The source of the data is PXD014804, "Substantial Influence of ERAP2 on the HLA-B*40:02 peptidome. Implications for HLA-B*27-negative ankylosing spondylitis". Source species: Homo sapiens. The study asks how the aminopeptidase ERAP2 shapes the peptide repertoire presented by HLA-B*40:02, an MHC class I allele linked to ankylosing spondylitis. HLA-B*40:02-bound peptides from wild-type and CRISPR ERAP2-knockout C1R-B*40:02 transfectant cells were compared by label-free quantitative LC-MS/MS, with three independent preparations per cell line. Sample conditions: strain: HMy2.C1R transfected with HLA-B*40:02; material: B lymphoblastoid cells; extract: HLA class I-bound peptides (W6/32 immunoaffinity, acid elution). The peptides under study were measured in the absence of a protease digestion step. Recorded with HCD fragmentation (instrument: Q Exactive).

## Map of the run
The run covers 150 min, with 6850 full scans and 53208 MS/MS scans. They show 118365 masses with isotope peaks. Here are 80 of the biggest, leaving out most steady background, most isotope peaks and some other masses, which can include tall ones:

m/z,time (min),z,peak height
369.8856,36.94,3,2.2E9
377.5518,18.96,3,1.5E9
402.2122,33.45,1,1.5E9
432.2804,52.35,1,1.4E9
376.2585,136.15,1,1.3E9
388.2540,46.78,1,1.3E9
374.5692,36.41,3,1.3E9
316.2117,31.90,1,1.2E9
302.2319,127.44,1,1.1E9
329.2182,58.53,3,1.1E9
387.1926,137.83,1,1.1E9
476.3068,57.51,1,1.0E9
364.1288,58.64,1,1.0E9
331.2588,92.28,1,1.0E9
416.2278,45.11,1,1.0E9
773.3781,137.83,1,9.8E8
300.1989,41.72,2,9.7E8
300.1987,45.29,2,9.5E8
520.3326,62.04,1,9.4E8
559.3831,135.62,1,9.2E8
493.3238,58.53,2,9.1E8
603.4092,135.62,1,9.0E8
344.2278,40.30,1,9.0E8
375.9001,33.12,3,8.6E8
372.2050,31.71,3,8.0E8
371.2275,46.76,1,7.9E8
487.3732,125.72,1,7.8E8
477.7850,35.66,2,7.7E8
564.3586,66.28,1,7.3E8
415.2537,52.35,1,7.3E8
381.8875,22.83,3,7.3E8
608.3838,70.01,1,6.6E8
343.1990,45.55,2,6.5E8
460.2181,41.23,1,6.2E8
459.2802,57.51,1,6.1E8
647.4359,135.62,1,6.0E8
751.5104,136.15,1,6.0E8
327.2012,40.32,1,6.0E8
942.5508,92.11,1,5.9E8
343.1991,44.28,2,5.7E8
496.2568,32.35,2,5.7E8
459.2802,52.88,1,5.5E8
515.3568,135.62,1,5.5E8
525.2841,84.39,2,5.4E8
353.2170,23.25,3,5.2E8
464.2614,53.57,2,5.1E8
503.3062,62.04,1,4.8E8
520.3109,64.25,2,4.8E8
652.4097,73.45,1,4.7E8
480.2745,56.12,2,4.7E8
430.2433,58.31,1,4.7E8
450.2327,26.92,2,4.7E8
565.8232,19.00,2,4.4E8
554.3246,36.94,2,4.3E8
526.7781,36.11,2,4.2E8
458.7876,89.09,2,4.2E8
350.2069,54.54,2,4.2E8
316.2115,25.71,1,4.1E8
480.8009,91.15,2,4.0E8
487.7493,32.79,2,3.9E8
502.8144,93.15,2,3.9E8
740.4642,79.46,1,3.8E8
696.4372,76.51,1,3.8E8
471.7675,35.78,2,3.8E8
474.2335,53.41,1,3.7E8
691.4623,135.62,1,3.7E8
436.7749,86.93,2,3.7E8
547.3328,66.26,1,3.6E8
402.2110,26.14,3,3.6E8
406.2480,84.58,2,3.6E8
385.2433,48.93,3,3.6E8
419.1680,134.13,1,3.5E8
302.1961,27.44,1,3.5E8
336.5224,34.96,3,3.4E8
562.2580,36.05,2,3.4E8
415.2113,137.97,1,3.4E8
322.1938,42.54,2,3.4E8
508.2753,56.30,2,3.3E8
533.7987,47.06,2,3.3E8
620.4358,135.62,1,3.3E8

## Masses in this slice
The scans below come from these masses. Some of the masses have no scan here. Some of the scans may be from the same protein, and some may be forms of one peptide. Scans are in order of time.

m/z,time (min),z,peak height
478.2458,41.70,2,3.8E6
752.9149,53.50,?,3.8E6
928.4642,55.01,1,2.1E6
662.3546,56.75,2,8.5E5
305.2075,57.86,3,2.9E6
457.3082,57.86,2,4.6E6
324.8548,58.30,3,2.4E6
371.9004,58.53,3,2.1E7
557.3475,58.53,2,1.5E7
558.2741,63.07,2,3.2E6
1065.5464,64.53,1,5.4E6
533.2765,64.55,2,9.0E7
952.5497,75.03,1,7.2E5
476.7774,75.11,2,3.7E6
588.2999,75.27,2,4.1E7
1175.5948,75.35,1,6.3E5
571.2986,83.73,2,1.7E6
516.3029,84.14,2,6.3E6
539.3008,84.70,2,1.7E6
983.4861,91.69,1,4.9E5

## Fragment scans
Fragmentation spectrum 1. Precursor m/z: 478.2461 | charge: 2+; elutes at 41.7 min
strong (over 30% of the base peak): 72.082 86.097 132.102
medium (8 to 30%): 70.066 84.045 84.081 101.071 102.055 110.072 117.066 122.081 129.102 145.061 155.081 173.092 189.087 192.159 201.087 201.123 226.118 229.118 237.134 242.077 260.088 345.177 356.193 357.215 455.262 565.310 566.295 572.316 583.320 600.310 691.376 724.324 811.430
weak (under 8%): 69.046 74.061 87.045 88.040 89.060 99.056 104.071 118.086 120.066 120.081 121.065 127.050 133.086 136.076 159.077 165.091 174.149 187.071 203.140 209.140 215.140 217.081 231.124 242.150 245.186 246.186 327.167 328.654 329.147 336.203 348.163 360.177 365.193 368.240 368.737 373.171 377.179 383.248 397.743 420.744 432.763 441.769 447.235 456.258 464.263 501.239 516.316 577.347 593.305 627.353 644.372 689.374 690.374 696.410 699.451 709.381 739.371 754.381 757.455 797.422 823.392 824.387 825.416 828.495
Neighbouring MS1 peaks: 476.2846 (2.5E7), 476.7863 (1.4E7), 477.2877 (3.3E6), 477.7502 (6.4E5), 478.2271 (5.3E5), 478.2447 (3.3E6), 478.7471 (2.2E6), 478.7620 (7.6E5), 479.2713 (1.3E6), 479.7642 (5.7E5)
Labelled peaks: y1 at 120.066 | y3 at 356.193 | y4 at 455.262 | y5 at 583.320 | y6 at 696.410 | y7 at 811.430 | b2 at 145.061 | b3 at 260.088 | b4 at 373.171 | y1-H2O at 102.055 | y2-H2O at 201.123 | y5-H2O at 565.310 | y5-NH3 at 566.295 | b2-H2O at 127.050 | b3-H2O at 242.077 | b7-H2O++ at 360.177 | a2 at 117.066 | a4 at 345.177 | internal-VH-CO at 209.140 | internal-DI at 229.118 | internal-VH at 237.134 | internal-IQ at 242.150 | internal-VHV at 336.203 | internal-QVH at 365.193 | internal-QVHV at 464.263 | Imm-V at 72.082 | Imm-T at 74.061 | Imm-Q-NH3 at 84.045 | Imm-L/I at 86.097 | Imm-D at 88.040 | Imm-Q at 101.071 | Imm-H at 110.072
Candidate: GSDIQVHVT (probable)

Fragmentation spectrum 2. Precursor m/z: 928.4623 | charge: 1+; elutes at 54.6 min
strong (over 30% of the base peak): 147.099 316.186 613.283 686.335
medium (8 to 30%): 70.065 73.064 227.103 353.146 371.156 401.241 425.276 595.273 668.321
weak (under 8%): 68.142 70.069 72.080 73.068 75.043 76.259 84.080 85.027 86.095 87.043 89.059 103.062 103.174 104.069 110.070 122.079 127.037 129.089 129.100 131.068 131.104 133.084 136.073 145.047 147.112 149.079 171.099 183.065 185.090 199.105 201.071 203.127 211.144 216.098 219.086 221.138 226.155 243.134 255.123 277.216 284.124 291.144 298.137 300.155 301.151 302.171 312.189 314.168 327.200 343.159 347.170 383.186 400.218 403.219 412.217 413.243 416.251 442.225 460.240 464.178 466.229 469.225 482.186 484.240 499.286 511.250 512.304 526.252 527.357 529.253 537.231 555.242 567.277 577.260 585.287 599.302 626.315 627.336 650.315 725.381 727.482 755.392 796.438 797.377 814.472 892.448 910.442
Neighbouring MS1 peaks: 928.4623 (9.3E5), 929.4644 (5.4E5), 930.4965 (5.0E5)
Labelled peaks: y3 at 316.186 | y4 at 403.219 | y5 at 460.240 | y7 at 686.335 | b2 at 243.134 | b4 at 469.225 | b5 at 526.252 | b6 at 613.283 | y5-H2O at 442.225 | y7-H2O at 668.321 | b6-H2O at 595.273 | a3 at 312.189 | a6 at 585.287 | internal-PEG at 284.124 | internal-PEGS at 371.156 | internal-PEGSPS at 555.242 | Imm-P at 70.065 | Imm-L/I at 86.095
Candidate: LEPEGSPSL (secure)

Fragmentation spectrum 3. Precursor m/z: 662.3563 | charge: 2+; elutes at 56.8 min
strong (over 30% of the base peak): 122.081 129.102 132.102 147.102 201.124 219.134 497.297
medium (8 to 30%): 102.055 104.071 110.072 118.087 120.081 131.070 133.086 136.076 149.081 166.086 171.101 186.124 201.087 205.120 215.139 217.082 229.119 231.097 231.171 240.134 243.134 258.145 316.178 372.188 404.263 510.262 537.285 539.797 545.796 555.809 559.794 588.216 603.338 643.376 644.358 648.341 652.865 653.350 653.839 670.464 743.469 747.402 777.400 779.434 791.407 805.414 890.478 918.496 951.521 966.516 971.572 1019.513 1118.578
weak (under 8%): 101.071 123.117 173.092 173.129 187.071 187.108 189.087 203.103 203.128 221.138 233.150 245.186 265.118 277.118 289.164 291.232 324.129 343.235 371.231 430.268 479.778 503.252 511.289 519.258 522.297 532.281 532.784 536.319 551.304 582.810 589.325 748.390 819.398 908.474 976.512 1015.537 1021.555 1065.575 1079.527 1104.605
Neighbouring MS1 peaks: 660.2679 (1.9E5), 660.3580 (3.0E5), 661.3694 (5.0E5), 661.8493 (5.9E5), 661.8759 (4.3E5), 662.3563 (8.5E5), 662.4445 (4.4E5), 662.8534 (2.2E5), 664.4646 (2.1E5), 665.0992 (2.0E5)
Labelled peaks: no assignments
Candidate: not identified

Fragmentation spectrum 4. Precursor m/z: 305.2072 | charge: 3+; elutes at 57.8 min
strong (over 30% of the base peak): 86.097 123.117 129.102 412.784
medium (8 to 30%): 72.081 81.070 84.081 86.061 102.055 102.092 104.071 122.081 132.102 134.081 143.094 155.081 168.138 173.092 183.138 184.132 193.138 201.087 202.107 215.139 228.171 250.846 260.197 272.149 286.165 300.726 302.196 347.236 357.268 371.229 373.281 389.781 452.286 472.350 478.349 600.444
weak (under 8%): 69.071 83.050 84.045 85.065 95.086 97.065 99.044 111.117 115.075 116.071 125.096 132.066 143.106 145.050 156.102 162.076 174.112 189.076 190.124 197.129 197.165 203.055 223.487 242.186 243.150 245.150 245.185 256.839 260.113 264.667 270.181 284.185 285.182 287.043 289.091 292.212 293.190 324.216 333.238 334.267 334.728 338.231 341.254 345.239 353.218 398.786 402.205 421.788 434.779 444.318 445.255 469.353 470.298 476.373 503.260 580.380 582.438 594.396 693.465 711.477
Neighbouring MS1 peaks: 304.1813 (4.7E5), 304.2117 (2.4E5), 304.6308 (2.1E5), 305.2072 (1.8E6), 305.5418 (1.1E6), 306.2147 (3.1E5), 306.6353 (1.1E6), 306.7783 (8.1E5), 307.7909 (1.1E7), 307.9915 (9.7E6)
Labelled peaks: y1 at 132.102 | y2 at 245.185 | y3 at 373.281 | y4 at 472.350 | y5 at 600.444 | y5++ at 300.726 | y6++ at 357.268 | y7++ at 421.788 | b2 at 201.087 | y5-NH3++ at 292.212 | y7-H2O++ at 412.784 | a2 at 173.092 | internal-IKV at 341.254 | internal-EIK-H2O at 353.218 | internal-EIK at 371.229 | internal-IKVK at 469.353 | internal-EIKV at 470.298 | Imm-V at 72.081 | Imm-E-H2O at 84.045 | Imm-K-NH3 at 84.081 | Imm-L/I at 86.097 | Imm-E at 102.055
Candidate: AEIKVKLI (secure)

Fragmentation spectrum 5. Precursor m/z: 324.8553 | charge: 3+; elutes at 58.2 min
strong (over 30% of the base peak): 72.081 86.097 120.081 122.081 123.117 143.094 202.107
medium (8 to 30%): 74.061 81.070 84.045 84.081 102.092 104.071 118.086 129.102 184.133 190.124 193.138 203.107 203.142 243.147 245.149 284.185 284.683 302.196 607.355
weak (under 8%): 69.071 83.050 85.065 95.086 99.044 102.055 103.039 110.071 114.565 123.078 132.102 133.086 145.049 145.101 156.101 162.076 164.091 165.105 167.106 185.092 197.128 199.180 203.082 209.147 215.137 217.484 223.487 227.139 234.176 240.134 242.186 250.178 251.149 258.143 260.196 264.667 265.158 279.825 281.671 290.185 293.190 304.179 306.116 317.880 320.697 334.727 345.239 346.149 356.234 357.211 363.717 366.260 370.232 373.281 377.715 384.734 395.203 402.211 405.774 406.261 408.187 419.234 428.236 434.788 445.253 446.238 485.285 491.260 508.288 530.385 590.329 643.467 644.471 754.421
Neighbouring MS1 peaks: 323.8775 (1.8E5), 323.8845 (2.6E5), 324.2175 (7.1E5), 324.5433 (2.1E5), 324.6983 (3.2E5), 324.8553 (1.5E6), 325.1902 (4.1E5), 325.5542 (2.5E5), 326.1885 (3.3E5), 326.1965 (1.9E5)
Labelled peaks: y1 at 118.086 | b2 at 258.143 | b3 at 395.203 | b4 at 508.288 | b5 at 607.355 | b5++ at 304.179 | b6 at 754.421 | b6++ at 377.715 | b7++ at 428.236 | b2-H2O at 240.134 | b4-NH3 at 491.260 | b5-NH3 at 590.329 | b7-H2O++ at 419.234 | Imm-V at 72.081 | Imm-T at 74.061 | Imm-E-H2O at 84.045 | Imm-K-NH3 at 84.081 | Imm-L/I at 86.097 | Imm-E at 102.055 | Imm-H at 110.071 | Imm-F at 120.081
Candidate: KEHLVFTV (secure)

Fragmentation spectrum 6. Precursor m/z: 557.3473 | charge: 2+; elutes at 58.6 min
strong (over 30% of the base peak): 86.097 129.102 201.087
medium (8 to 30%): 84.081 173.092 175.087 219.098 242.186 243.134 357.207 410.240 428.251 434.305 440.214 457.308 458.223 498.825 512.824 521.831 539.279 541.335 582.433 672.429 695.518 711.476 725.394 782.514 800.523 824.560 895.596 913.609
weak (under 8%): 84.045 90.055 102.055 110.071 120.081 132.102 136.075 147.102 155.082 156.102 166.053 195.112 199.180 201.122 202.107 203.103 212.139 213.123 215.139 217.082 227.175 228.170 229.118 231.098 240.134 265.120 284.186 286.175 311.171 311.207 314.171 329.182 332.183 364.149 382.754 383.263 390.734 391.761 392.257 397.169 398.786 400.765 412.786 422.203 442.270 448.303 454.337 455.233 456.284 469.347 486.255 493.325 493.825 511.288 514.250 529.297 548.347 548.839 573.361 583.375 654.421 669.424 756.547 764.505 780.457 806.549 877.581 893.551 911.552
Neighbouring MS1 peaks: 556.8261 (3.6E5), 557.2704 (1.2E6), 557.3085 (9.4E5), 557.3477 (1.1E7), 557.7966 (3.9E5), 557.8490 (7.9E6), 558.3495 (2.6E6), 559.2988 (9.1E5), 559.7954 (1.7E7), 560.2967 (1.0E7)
Relative to scan 4, this peptide measures about 200.08 Da heavier. Shared peaks include that scan's b2. Shifted by that mass, divided by the ion's charge: scan 4's y1 to 332.183 (y3 here), y3 to 573.361 (y5 here), y4 to 672.429 (y6 here), y5 to 800.523 (y7 here), y5++ to 400.765 (y7++ here).
Labelled peaks: y1 at 90.055 | y2 at 219.098 | y3 at 332.183 | y5 at 573.361 | y6 at 672.429 | y7 at 800.523 | y7++ at 400.765 | y8 at 913.609 | y8++ at 457.308 | y9++ at 521.831 | b2 at 201.087 | b3 at 314.171 | b4 at 442.270 | b5 at 541.335 | b6 at 669.424 | b7 at 782.514 | b7++ at 391.761 | b8 at 895.596 | b8++ at 448.303 | b9++ at 512.824 | y6-H2O at 654.421 | b7-H2O at 764.505 | b7-H2O++ at 382.754 | b8-H2O at 877.581 | a2 at 173.092 | a3 at 286.175 | prec-H2O++ at 548.347 | prec-NH3++ at 548.839 | internal-LI-CO at 199.180 | internal-EI-CO at 215.139 | internal-LI at 227.175 | internal-KV at 228.170 | internal-IK at 242.186 | internal-EI at 243.134 | internal-VKLI at 454.337 | internal-IKVK at 469.347 | Imm-E-H2O at 84.045 | Imm-K-NH3 at 84.081 | Imm-L/I at 86.097 | Imm-E at 102.055
Candidate: AEIKVKLIEA (secure)

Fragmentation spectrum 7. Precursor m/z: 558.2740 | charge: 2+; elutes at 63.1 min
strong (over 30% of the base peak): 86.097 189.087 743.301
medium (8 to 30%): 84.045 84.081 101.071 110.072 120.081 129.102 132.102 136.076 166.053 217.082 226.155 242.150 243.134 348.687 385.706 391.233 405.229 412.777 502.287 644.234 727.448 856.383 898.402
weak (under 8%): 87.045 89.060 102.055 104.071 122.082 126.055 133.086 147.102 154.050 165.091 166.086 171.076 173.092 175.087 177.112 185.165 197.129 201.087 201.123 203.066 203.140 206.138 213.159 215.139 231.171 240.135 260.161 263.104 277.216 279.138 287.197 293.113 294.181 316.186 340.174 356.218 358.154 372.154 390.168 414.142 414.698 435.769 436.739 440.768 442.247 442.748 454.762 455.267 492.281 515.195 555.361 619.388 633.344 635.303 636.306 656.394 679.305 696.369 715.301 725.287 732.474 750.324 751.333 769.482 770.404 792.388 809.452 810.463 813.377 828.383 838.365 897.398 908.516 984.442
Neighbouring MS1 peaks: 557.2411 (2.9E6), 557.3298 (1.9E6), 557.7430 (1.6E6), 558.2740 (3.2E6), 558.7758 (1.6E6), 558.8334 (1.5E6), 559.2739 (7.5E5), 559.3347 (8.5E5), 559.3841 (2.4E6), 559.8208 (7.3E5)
Labelled peaks: y1 at 132.102 | y2 at 260.161 | b3 at 414.142 | b4 at 515.195 | b5 at 644.234 | b6 at 743.301 | b6++ at 372.154 | b7 at 856.383 | b8 at 984.442 | y2-H2O at 242.150 | y2-NH3 at 243.134 | y3-NH3 at 356.218 | b6-CH4SO at 679.305 | b6-H2O at 725.287 | b7-CH4SO at 792.388 | b7-H2O at 838.365 | a6 at 715.301 | Imm-E-H2O at 84.045 | Imm-L/I at 86.097 | Imm-Q at 101.071 | Imm-E at 102.055 | Imm-H at 110.072
Candidate: M(+15.99)EHTEVLQL (secure)
Further peaks fit a co-eluting peptide: SEFDDEPKF, charge 2, m/z 557.24; its peaks: y1 at 166.086 | b2 at 217.082 | y2 at 294.181 | y3 at 391.233 | y5 at 635.303 | y6 at 750.324 | y7 at 897.398

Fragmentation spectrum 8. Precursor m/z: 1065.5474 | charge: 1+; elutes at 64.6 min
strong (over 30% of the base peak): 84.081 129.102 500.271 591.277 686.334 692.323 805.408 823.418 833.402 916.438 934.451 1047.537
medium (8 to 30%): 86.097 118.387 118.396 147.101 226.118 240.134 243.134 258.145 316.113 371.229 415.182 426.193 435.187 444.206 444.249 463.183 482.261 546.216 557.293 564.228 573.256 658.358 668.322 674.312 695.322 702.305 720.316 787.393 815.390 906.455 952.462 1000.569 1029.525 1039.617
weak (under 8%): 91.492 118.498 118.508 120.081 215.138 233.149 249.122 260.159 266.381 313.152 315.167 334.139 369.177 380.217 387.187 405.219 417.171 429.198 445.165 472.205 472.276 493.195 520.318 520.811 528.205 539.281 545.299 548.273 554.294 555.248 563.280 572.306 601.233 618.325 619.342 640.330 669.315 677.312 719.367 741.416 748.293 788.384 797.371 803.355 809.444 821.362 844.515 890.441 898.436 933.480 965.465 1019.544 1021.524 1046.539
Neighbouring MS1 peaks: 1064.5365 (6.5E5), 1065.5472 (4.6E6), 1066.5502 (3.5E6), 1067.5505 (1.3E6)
Labelled peaks: y2 at 233.149 | y3 at 380.217 | y6 at 695.322 | y7 at 823.418 | y8 at 952.462 | b2 at 243.134 | b3 at 371.229 | b4 at 500.271 | b5 at 557.293 | b6 at 686.334 | b7 at 833.402 | b8 at 934.451 | y5-H2O at 548.273 | y6-H2O at 677.312 | y7-H2O at 805.408 | b4-H2O at 482.261 | b5-H2O at 539.281 | b6-H2O at 668.322 | b7-H2O at 815.390 | b8-H2O at 916.438 | a2 at 215.138 | a4 at 472.276 | a8 at 906.455 | prec-H2O at 1047.537 | internal-EK-H2O at 240.134 | internal-FT at 249.122 | internal-EK at 258.145 | internal-KEG at 315.167 | internal-EGE at 316.113 | internal-GEF at 334.139 | internal-EKE-H2O at 369.177 | internal-EKE at 387.187 | internal-GEFT at 435.187 | internal-EKEG at 444.206 | internal-EGEF at 463.183 | Imm-K-NH3 at 84.081 | Imm-L/I at 86.097 | Imm-F at 120.081
Candidate: IEKEGEFTL (secure)

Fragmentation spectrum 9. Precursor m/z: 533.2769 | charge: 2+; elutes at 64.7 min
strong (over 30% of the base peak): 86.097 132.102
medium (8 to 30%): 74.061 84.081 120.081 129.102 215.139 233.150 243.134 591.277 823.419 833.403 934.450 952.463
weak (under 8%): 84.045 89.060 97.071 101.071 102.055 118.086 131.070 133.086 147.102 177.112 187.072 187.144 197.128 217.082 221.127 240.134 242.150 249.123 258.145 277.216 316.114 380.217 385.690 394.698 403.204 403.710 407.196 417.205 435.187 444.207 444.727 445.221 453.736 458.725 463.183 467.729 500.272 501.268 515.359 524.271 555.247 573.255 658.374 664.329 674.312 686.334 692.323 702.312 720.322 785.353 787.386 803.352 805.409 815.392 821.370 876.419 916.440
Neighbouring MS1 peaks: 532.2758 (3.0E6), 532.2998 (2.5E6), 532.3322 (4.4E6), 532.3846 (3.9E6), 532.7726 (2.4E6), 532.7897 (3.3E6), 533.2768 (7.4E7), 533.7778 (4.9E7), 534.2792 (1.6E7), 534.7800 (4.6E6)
The same neutral mass as scan 8, in a different charge state and at about the same time. The peaks in common include that scan's b4, b6, b7, b8, y2, y3, y7 and y8.
Labelled peaks: y1 at 132.102 | y2 at 233.150 | y3 at 380.217 | y7 at 823.419 | y8 at 952.463 | b2 at 243.134 | b4 at 500.272 | b6 at 686.334 | b7 at 833.403 | b7++ at 417.205 | b8 at 934.450 | b8++ at 467.729 | y7-H2O at 805.409 | y7-H2O++ at 403.204 | b7-H2O at 815.392 | b8-H2O at 916.440 | b8-H2O++ at 458.725 | a2 at 215.139 | prec-H2O++ at 524.271 | internal-EG at 187.072 | internal-FT-CO at 221.127 | internal-EK-H2O at 240.134 | internal-FT at 249.123 | internal-EK at 258.145 | internal-EGE at 316.114 | internal-GEFT at 435.187 | internal-EKEG at 444.207 | internal-EGEF at 463.183 | Imm-T at 74.061 | Imm-E-H2O at 84.045 | Imm-K-NH3 at 84.081 | Imm-L/I at 86.097 | Imm-E at 102.055 | Imm-F at 120.081
Candidate: IEKEGEFTL (secure)

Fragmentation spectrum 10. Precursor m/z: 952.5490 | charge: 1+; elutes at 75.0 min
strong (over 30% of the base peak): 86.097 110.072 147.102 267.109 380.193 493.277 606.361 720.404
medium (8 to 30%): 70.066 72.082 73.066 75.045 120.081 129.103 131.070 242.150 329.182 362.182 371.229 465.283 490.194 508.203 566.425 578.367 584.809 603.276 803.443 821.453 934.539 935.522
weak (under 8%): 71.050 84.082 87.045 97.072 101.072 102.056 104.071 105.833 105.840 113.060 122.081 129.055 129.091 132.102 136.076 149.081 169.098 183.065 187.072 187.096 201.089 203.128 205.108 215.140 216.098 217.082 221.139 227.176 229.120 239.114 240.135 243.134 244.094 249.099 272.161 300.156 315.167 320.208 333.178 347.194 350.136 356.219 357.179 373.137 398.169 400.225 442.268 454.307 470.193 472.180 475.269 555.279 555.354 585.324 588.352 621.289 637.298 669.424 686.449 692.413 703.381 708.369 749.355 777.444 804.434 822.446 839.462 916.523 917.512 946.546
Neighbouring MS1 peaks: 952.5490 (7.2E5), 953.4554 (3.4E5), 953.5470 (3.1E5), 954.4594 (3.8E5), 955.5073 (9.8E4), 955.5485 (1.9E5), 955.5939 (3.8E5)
Labelled peaks: y1 at 132.102 | y3 at 347.194 | y6 at 686.449 | b2 at 267.109 | b3 at 380.193 | b4 at 493.277 | b5 at 606.361 | b6 at 720.404 | b7 at 821.453 | y2-H2O at 215.140 | y3-H2O at 329.182 | y4-H2O at 442.268 | y5-H2O at 555.354 | y6-NH3 at 669.424 | b4-H2O at 475.269 | b5-H2O at 588.352 | b6-NH3 at 703.381 | b7-H2O at 803.443 | a2 at 239.114 | a4 at 465.283 | a5 at 578.367 | a6 at 692.413 | prec-H2O at 934.539 | prec-NH3 at 935.522 | internal-NT at 216.098 | internal-LL at 227.176 | internal-EL at 243.134 | internal-ELL at 356.219 | Imm-L/I at 86.097 | Imm-E at 102.056 | Imm-H at 110.072
Candidate: HELLINTL (secure)

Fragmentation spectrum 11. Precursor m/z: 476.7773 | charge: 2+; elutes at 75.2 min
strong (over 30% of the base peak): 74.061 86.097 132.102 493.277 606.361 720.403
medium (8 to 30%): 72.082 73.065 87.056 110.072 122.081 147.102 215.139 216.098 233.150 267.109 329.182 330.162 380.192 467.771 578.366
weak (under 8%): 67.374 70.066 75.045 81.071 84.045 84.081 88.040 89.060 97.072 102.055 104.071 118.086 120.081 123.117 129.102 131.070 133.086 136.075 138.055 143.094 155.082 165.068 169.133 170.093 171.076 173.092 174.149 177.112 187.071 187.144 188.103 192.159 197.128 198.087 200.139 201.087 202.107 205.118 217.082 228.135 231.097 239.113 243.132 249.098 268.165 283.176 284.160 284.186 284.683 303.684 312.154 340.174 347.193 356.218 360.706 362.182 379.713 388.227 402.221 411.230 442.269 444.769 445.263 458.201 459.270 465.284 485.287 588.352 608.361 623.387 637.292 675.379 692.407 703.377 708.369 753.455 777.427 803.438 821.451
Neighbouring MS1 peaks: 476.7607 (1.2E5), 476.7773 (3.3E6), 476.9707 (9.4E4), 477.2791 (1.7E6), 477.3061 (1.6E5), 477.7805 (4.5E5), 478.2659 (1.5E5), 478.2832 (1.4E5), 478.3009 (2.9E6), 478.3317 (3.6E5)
Same neutral mass as scan 10, in a different charge state and at about the same time. The peaks in common include that scan's b2, b3, b4, b5, b6, b7, y1 and y3.
Labelled peaks: y1 at 132.102 | y2 at 233.150 | y3 at 347.193 | b2 at 267.109 | b3 at 380.192 | b4 at 493.277 | b5 at 606.361 | b5++ at 303.684 | b6 at 720.403 | b6++ at 360.706 | b7 at 821.451 | b7++ at 411.230 | y2-H2O at 215.139 | y3-H2O at 329.182 | y3-NH3 at 330.162 | y4-H2O at 442.269 | b2-H2O at 249.098 | b3-H2O at 362.182 | b5-H2O at 588.352 | b6-NH3 at 703.377 | b7-H2O at 803.438 | b7-H2O++ at 402.221 | a2 at 239.113 | a4 at 465.284 | a5 at 578.366 | a6 at 692.407 | prec-H2O++ at 467.771 | internal-NT-CO at 188.103 | internal-NT-H2O at 198.087 | internal-IN-CO at 200.139 | internal-NT at 216.098 | internal-IN at 228.135 | internal-EL at 243.132 | internal-ELL at 356.218 | Imm-T at 74.061 | Imm-E-H2O at 84.045 | Imm-L/I at 86.097 | Imm-N at 87.056 | Imm-E at 102.055 | Imm-H at 110.072
Candidate: HELLINTL (secure)

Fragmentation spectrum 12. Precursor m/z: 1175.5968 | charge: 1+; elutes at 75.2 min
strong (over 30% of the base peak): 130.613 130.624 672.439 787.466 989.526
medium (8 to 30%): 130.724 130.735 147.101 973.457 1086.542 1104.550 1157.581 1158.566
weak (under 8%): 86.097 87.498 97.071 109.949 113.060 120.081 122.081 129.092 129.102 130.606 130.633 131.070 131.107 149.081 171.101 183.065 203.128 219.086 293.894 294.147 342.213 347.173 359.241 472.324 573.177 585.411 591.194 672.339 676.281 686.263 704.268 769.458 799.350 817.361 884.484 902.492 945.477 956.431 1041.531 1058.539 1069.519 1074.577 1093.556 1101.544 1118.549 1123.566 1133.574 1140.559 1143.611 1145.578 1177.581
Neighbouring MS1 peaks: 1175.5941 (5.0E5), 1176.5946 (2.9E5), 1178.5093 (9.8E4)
Labelled peaks: y3 at 359.241 | y4 at 472.324 | y5 at 585.411 | y6 at 672.439 | y7 at 787.466 | y8 at 902.492 | y9 at 989.526 | b6 at 591.194 | b7 at 704.268 | b8 at 817.361 | b9 at 973.457 | b10 at 1086.542 | y7-H2O at 769.458 | y8-H2O at 884.484 | y10-NH3 at 1101.544 | b6-H2O at 573.177 | b7-H2O at 686.263 | b8-H2O at 799.350 | b9-NH3 at 956.431 | b10-NH3 at 1069.519 | a7 at 676.281 | a10 at 1058.539 | prec-H2O at 1157.581 | prec-NH3 at 1158.566 | Imm-L/I at 86.097
Candidate: GESDDSILRLA (secure)

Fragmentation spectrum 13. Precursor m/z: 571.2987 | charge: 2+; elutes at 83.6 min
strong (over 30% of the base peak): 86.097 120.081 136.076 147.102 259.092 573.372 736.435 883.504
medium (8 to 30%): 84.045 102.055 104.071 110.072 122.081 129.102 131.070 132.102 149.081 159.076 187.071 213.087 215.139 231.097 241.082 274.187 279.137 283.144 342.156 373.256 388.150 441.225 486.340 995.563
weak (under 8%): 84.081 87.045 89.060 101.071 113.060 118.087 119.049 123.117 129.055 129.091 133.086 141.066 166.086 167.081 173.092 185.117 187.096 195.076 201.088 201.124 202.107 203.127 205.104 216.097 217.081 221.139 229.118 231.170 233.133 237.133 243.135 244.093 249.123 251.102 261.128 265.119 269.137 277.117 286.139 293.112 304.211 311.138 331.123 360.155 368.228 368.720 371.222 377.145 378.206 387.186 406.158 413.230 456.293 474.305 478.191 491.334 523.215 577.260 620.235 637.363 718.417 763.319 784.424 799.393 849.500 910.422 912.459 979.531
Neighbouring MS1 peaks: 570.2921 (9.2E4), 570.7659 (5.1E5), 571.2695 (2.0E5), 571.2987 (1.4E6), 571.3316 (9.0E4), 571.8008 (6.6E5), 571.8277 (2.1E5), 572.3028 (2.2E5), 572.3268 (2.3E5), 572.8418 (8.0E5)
Labelled peaks: y1 at 118.087 | y2 at 274.187 | y3 at 373.256 | y4 at 486.340 | y5 at 573.372 | y6 at 736.435 | y6++ at 368.720 | y7 at 883.504 | b2 at 259.092 | b3 at 406.158 | b2-H2O at 241.082 | b3-H2O at 388.150 | a1 at 102.055 | a2 at 231.097 | internal-SL at 201.124 | internal-EF-CO at 249.123 | internal-YS at 251.102 | internal-EF at 277.117 | internal-FY-CO at 283.144 | internal-FY at 311.138 | internal-SLVR at 456.293 | Imm-E-H2O at 84.045 | Imm-L/I at 86.097 | Imm-F at 120.081 | Imm-Y at 136.076
Candidate: EEFYSLVRV (secure)

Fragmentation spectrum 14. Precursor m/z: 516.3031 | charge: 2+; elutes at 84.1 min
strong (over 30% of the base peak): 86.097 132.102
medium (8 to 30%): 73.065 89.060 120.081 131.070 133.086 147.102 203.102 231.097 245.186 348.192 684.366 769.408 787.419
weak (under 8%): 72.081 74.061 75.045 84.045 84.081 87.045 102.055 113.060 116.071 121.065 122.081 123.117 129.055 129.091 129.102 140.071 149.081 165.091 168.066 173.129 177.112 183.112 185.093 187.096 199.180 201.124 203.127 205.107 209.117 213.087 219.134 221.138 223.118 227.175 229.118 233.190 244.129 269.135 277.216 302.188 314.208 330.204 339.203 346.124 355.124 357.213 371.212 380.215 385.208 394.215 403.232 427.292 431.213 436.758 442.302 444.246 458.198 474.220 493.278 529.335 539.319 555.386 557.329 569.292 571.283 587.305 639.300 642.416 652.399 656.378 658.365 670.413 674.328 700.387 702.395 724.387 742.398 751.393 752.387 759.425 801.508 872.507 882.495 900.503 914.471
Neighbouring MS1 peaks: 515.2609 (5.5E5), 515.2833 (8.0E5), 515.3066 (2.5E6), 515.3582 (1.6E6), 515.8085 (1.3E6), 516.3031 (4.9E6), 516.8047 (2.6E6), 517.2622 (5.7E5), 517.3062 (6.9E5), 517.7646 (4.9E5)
Labelled peaks: y1 at 132.102 | y2 at 245.186 | y7 at 801.508 | b2 at 231.097 | b3 at 346.124 | b4 at 474.220 | b5 at 587.305 | b7 at 787.419 | b7++ at 394.215 | b8 at 900.503 | y2-H2O at 227.175 | y4-H2O at 427.292 | b2-H2O at 213.087 | b5-H2O at 569.292 | b7-H2O at 769.408 | b7-H2O++ at 385.208 | b8-H2O at 882.495 | a1 at 74.061 | a2 at 203.102 | a7 at 759.425 | a8 at 872.507 | internal-IS-CO at 173.129 | internal-IS-H2O at 183.112 | internal-IS at 201.124 | internal-DK at 244.129 | internal-ISL at 314.208 | internal-DKI at 357.213 | internal-KISL at 442.302 | internal-DKIS at 444.246 | Imm-E-H2O at 84.045 | Imm-K-NH3 at 84.081 | Imm-L/I at 86.097 | Imm-E at 102.055
Candidate: TEDKISLLL (secure)

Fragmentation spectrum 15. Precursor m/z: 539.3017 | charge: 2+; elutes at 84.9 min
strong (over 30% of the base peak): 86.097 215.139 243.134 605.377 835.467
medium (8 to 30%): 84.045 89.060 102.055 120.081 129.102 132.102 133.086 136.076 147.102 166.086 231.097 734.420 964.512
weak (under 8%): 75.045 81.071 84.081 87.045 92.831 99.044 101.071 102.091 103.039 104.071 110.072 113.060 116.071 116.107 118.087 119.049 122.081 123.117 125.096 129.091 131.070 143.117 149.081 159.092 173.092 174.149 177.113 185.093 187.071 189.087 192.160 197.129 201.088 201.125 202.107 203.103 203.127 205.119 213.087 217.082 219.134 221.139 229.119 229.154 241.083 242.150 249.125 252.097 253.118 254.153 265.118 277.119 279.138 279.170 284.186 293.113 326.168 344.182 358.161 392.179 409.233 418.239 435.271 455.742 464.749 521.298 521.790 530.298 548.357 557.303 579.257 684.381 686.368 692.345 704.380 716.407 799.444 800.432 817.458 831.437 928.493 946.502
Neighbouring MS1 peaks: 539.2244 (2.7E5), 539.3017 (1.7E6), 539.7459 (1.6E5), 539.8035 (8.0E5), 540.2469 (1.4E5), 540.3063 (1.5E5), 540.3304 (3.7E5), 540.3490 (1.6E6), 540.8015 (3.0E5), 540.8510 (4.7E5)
Labelled peaks: y1 at 132.102 | y2 at 279.170 | y3 at 435.271 | y4 at 548.357 | y5 at 605.377 | y6 at 734.420 | y7 at 835.467 | y7++ at 418.239 | y8 at 964.512 | b2 at 243.134 | b3 at 344.182 | b8 at 946.502 | y6-H2O at 716.407 | y7-H2O at 817.458 | y7-H2O++ at 409.233 | b3-H2O at 326.168 | b8-H2O at 928.493 | b8-H2O++ at 464.749 | a2 at 215.139 | prec-H2O++ at 530.298 | internal-EG at 187.071 | internal-ET-CO at 203.103 | internal-ET-H2O at 213.087 | internal-ET at 231.097 | Imm-E-H2O at 84.045 | Imm-L/I at 86.097 | Imm-E at 102.055 | Imm-F at 120.081
Candidate: LETEGLRFL (secure)

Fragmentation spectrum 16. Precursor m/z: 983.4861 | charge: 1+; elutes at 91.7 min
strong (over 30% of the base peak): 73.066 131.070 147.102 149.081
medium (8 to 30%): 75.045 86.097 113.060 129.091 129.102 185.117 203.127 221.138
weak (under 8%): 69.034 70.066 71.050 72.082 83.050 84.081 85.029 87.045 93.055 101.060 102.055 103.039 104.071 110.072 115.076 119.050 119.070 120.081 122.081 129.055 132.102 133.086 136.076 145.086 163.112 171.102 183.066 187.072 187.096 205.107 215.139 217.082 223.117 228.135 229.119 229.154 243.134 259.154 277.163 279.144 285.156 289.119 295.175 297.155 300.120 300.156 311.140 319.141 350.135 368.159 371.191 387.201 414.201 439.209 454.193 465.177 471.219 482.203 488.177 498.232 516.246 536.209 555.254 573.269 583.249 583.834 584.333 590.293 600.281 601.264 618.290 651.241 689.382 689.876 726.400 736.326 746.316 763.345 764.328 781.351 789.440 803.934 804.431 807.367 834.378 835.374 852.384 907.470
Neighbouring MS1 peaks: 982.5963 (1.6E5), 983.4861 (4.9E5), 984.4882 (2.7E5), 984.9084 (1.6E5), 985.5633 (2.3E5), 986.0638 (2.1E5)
Labelled peaks: y1 at 132.102 | b2 at 187.072 | b3 at 300.156 | b4 at 414.201 | b5 at 471.219 | b6 at 618.290 | b7 at 781.351 | b8 at 852.384 | b5-NH3 at 454.193 | b6-H2O at 600.281 | b6-NH3 at 601.264 | b7-H2O at 763.345 | b7-NH3 at 764.328 | b8-H2O at 834.378 | a6 at 590.293 | Imm-L/I at 86.097 | Imm-E at 102.055 | Imm-F at 120.081 | Imm-Y at 136.076
Candidate: GELNGFYAL (probable)

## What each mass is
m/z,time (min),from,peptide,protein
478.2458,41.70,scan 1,GSDIQVHVT,ZC3HC1
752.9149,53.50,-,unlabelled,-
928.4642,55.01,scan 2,LEPEGSPSL,MALT1
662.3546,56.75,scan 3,unlabelled,-
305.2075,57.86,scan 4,AEIKVKLI,NCAPG
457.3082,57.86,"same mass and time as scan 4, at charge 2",AEIKVKLI,NCAPG
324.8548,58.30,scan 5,KEHLVFTV,MALT1
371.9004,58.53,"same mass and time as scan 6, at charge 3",AEIKVKLIEA,NCAPG
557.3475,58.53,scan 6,AEIKVKLIEA,NCAPG
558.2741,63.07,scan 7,M(+15.99)EHTEVLQL,MALT1
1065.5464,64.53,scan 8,IEKEGEFTL,NSMCE1
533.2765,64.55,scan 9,IEKEGEFTL,NSMCE1
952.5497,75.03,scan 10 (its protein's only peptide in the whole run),HELLINTL,ANKRD28 (or a close relative) (rests on one peptide)
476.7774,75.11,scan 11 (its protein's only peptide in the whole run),HELLINTL,ANKRD28 (or a close relative) (rests on one peptide)
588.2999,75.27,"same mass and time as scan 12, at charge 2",GESDDSILRLA,RPS21
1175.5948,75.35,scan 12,GESDDSILRLA,RPS21
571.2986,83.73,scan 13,EEFYSLVRV,JADE3
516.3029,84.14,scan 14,TEDKISLLL,ZC3HC1
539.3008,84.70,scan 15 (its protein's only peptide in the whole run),LETEGLRFL,SELENOS (rests on one peptide)
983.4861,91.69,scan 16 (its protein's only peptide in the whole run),GELNGFYAL,RMI1 (rests on one peptide)

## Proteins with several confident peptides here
- Scans 1 and 14: 2 peptides of Zinc finger C3HC-type protein 1 (ZC3HC1, Q86WB0). These scans cover residues 210-218 and 239-247 of its 502 residues.
- Scans 2, 5 and 7: 3 peptides of Mucosa-associated lymphoid tissue lymphoma translocation protein 1 (MALT1, Q9UDY8). These scans cover residues 82-90, 113-121 and 679-686 of its 824 residues.
- Scans 4 and 6: 2 peptides of Condensin complex subunit 3 (NCAPG, Q9BPX3). These scans cover residues 493-502 of its 1015 residues.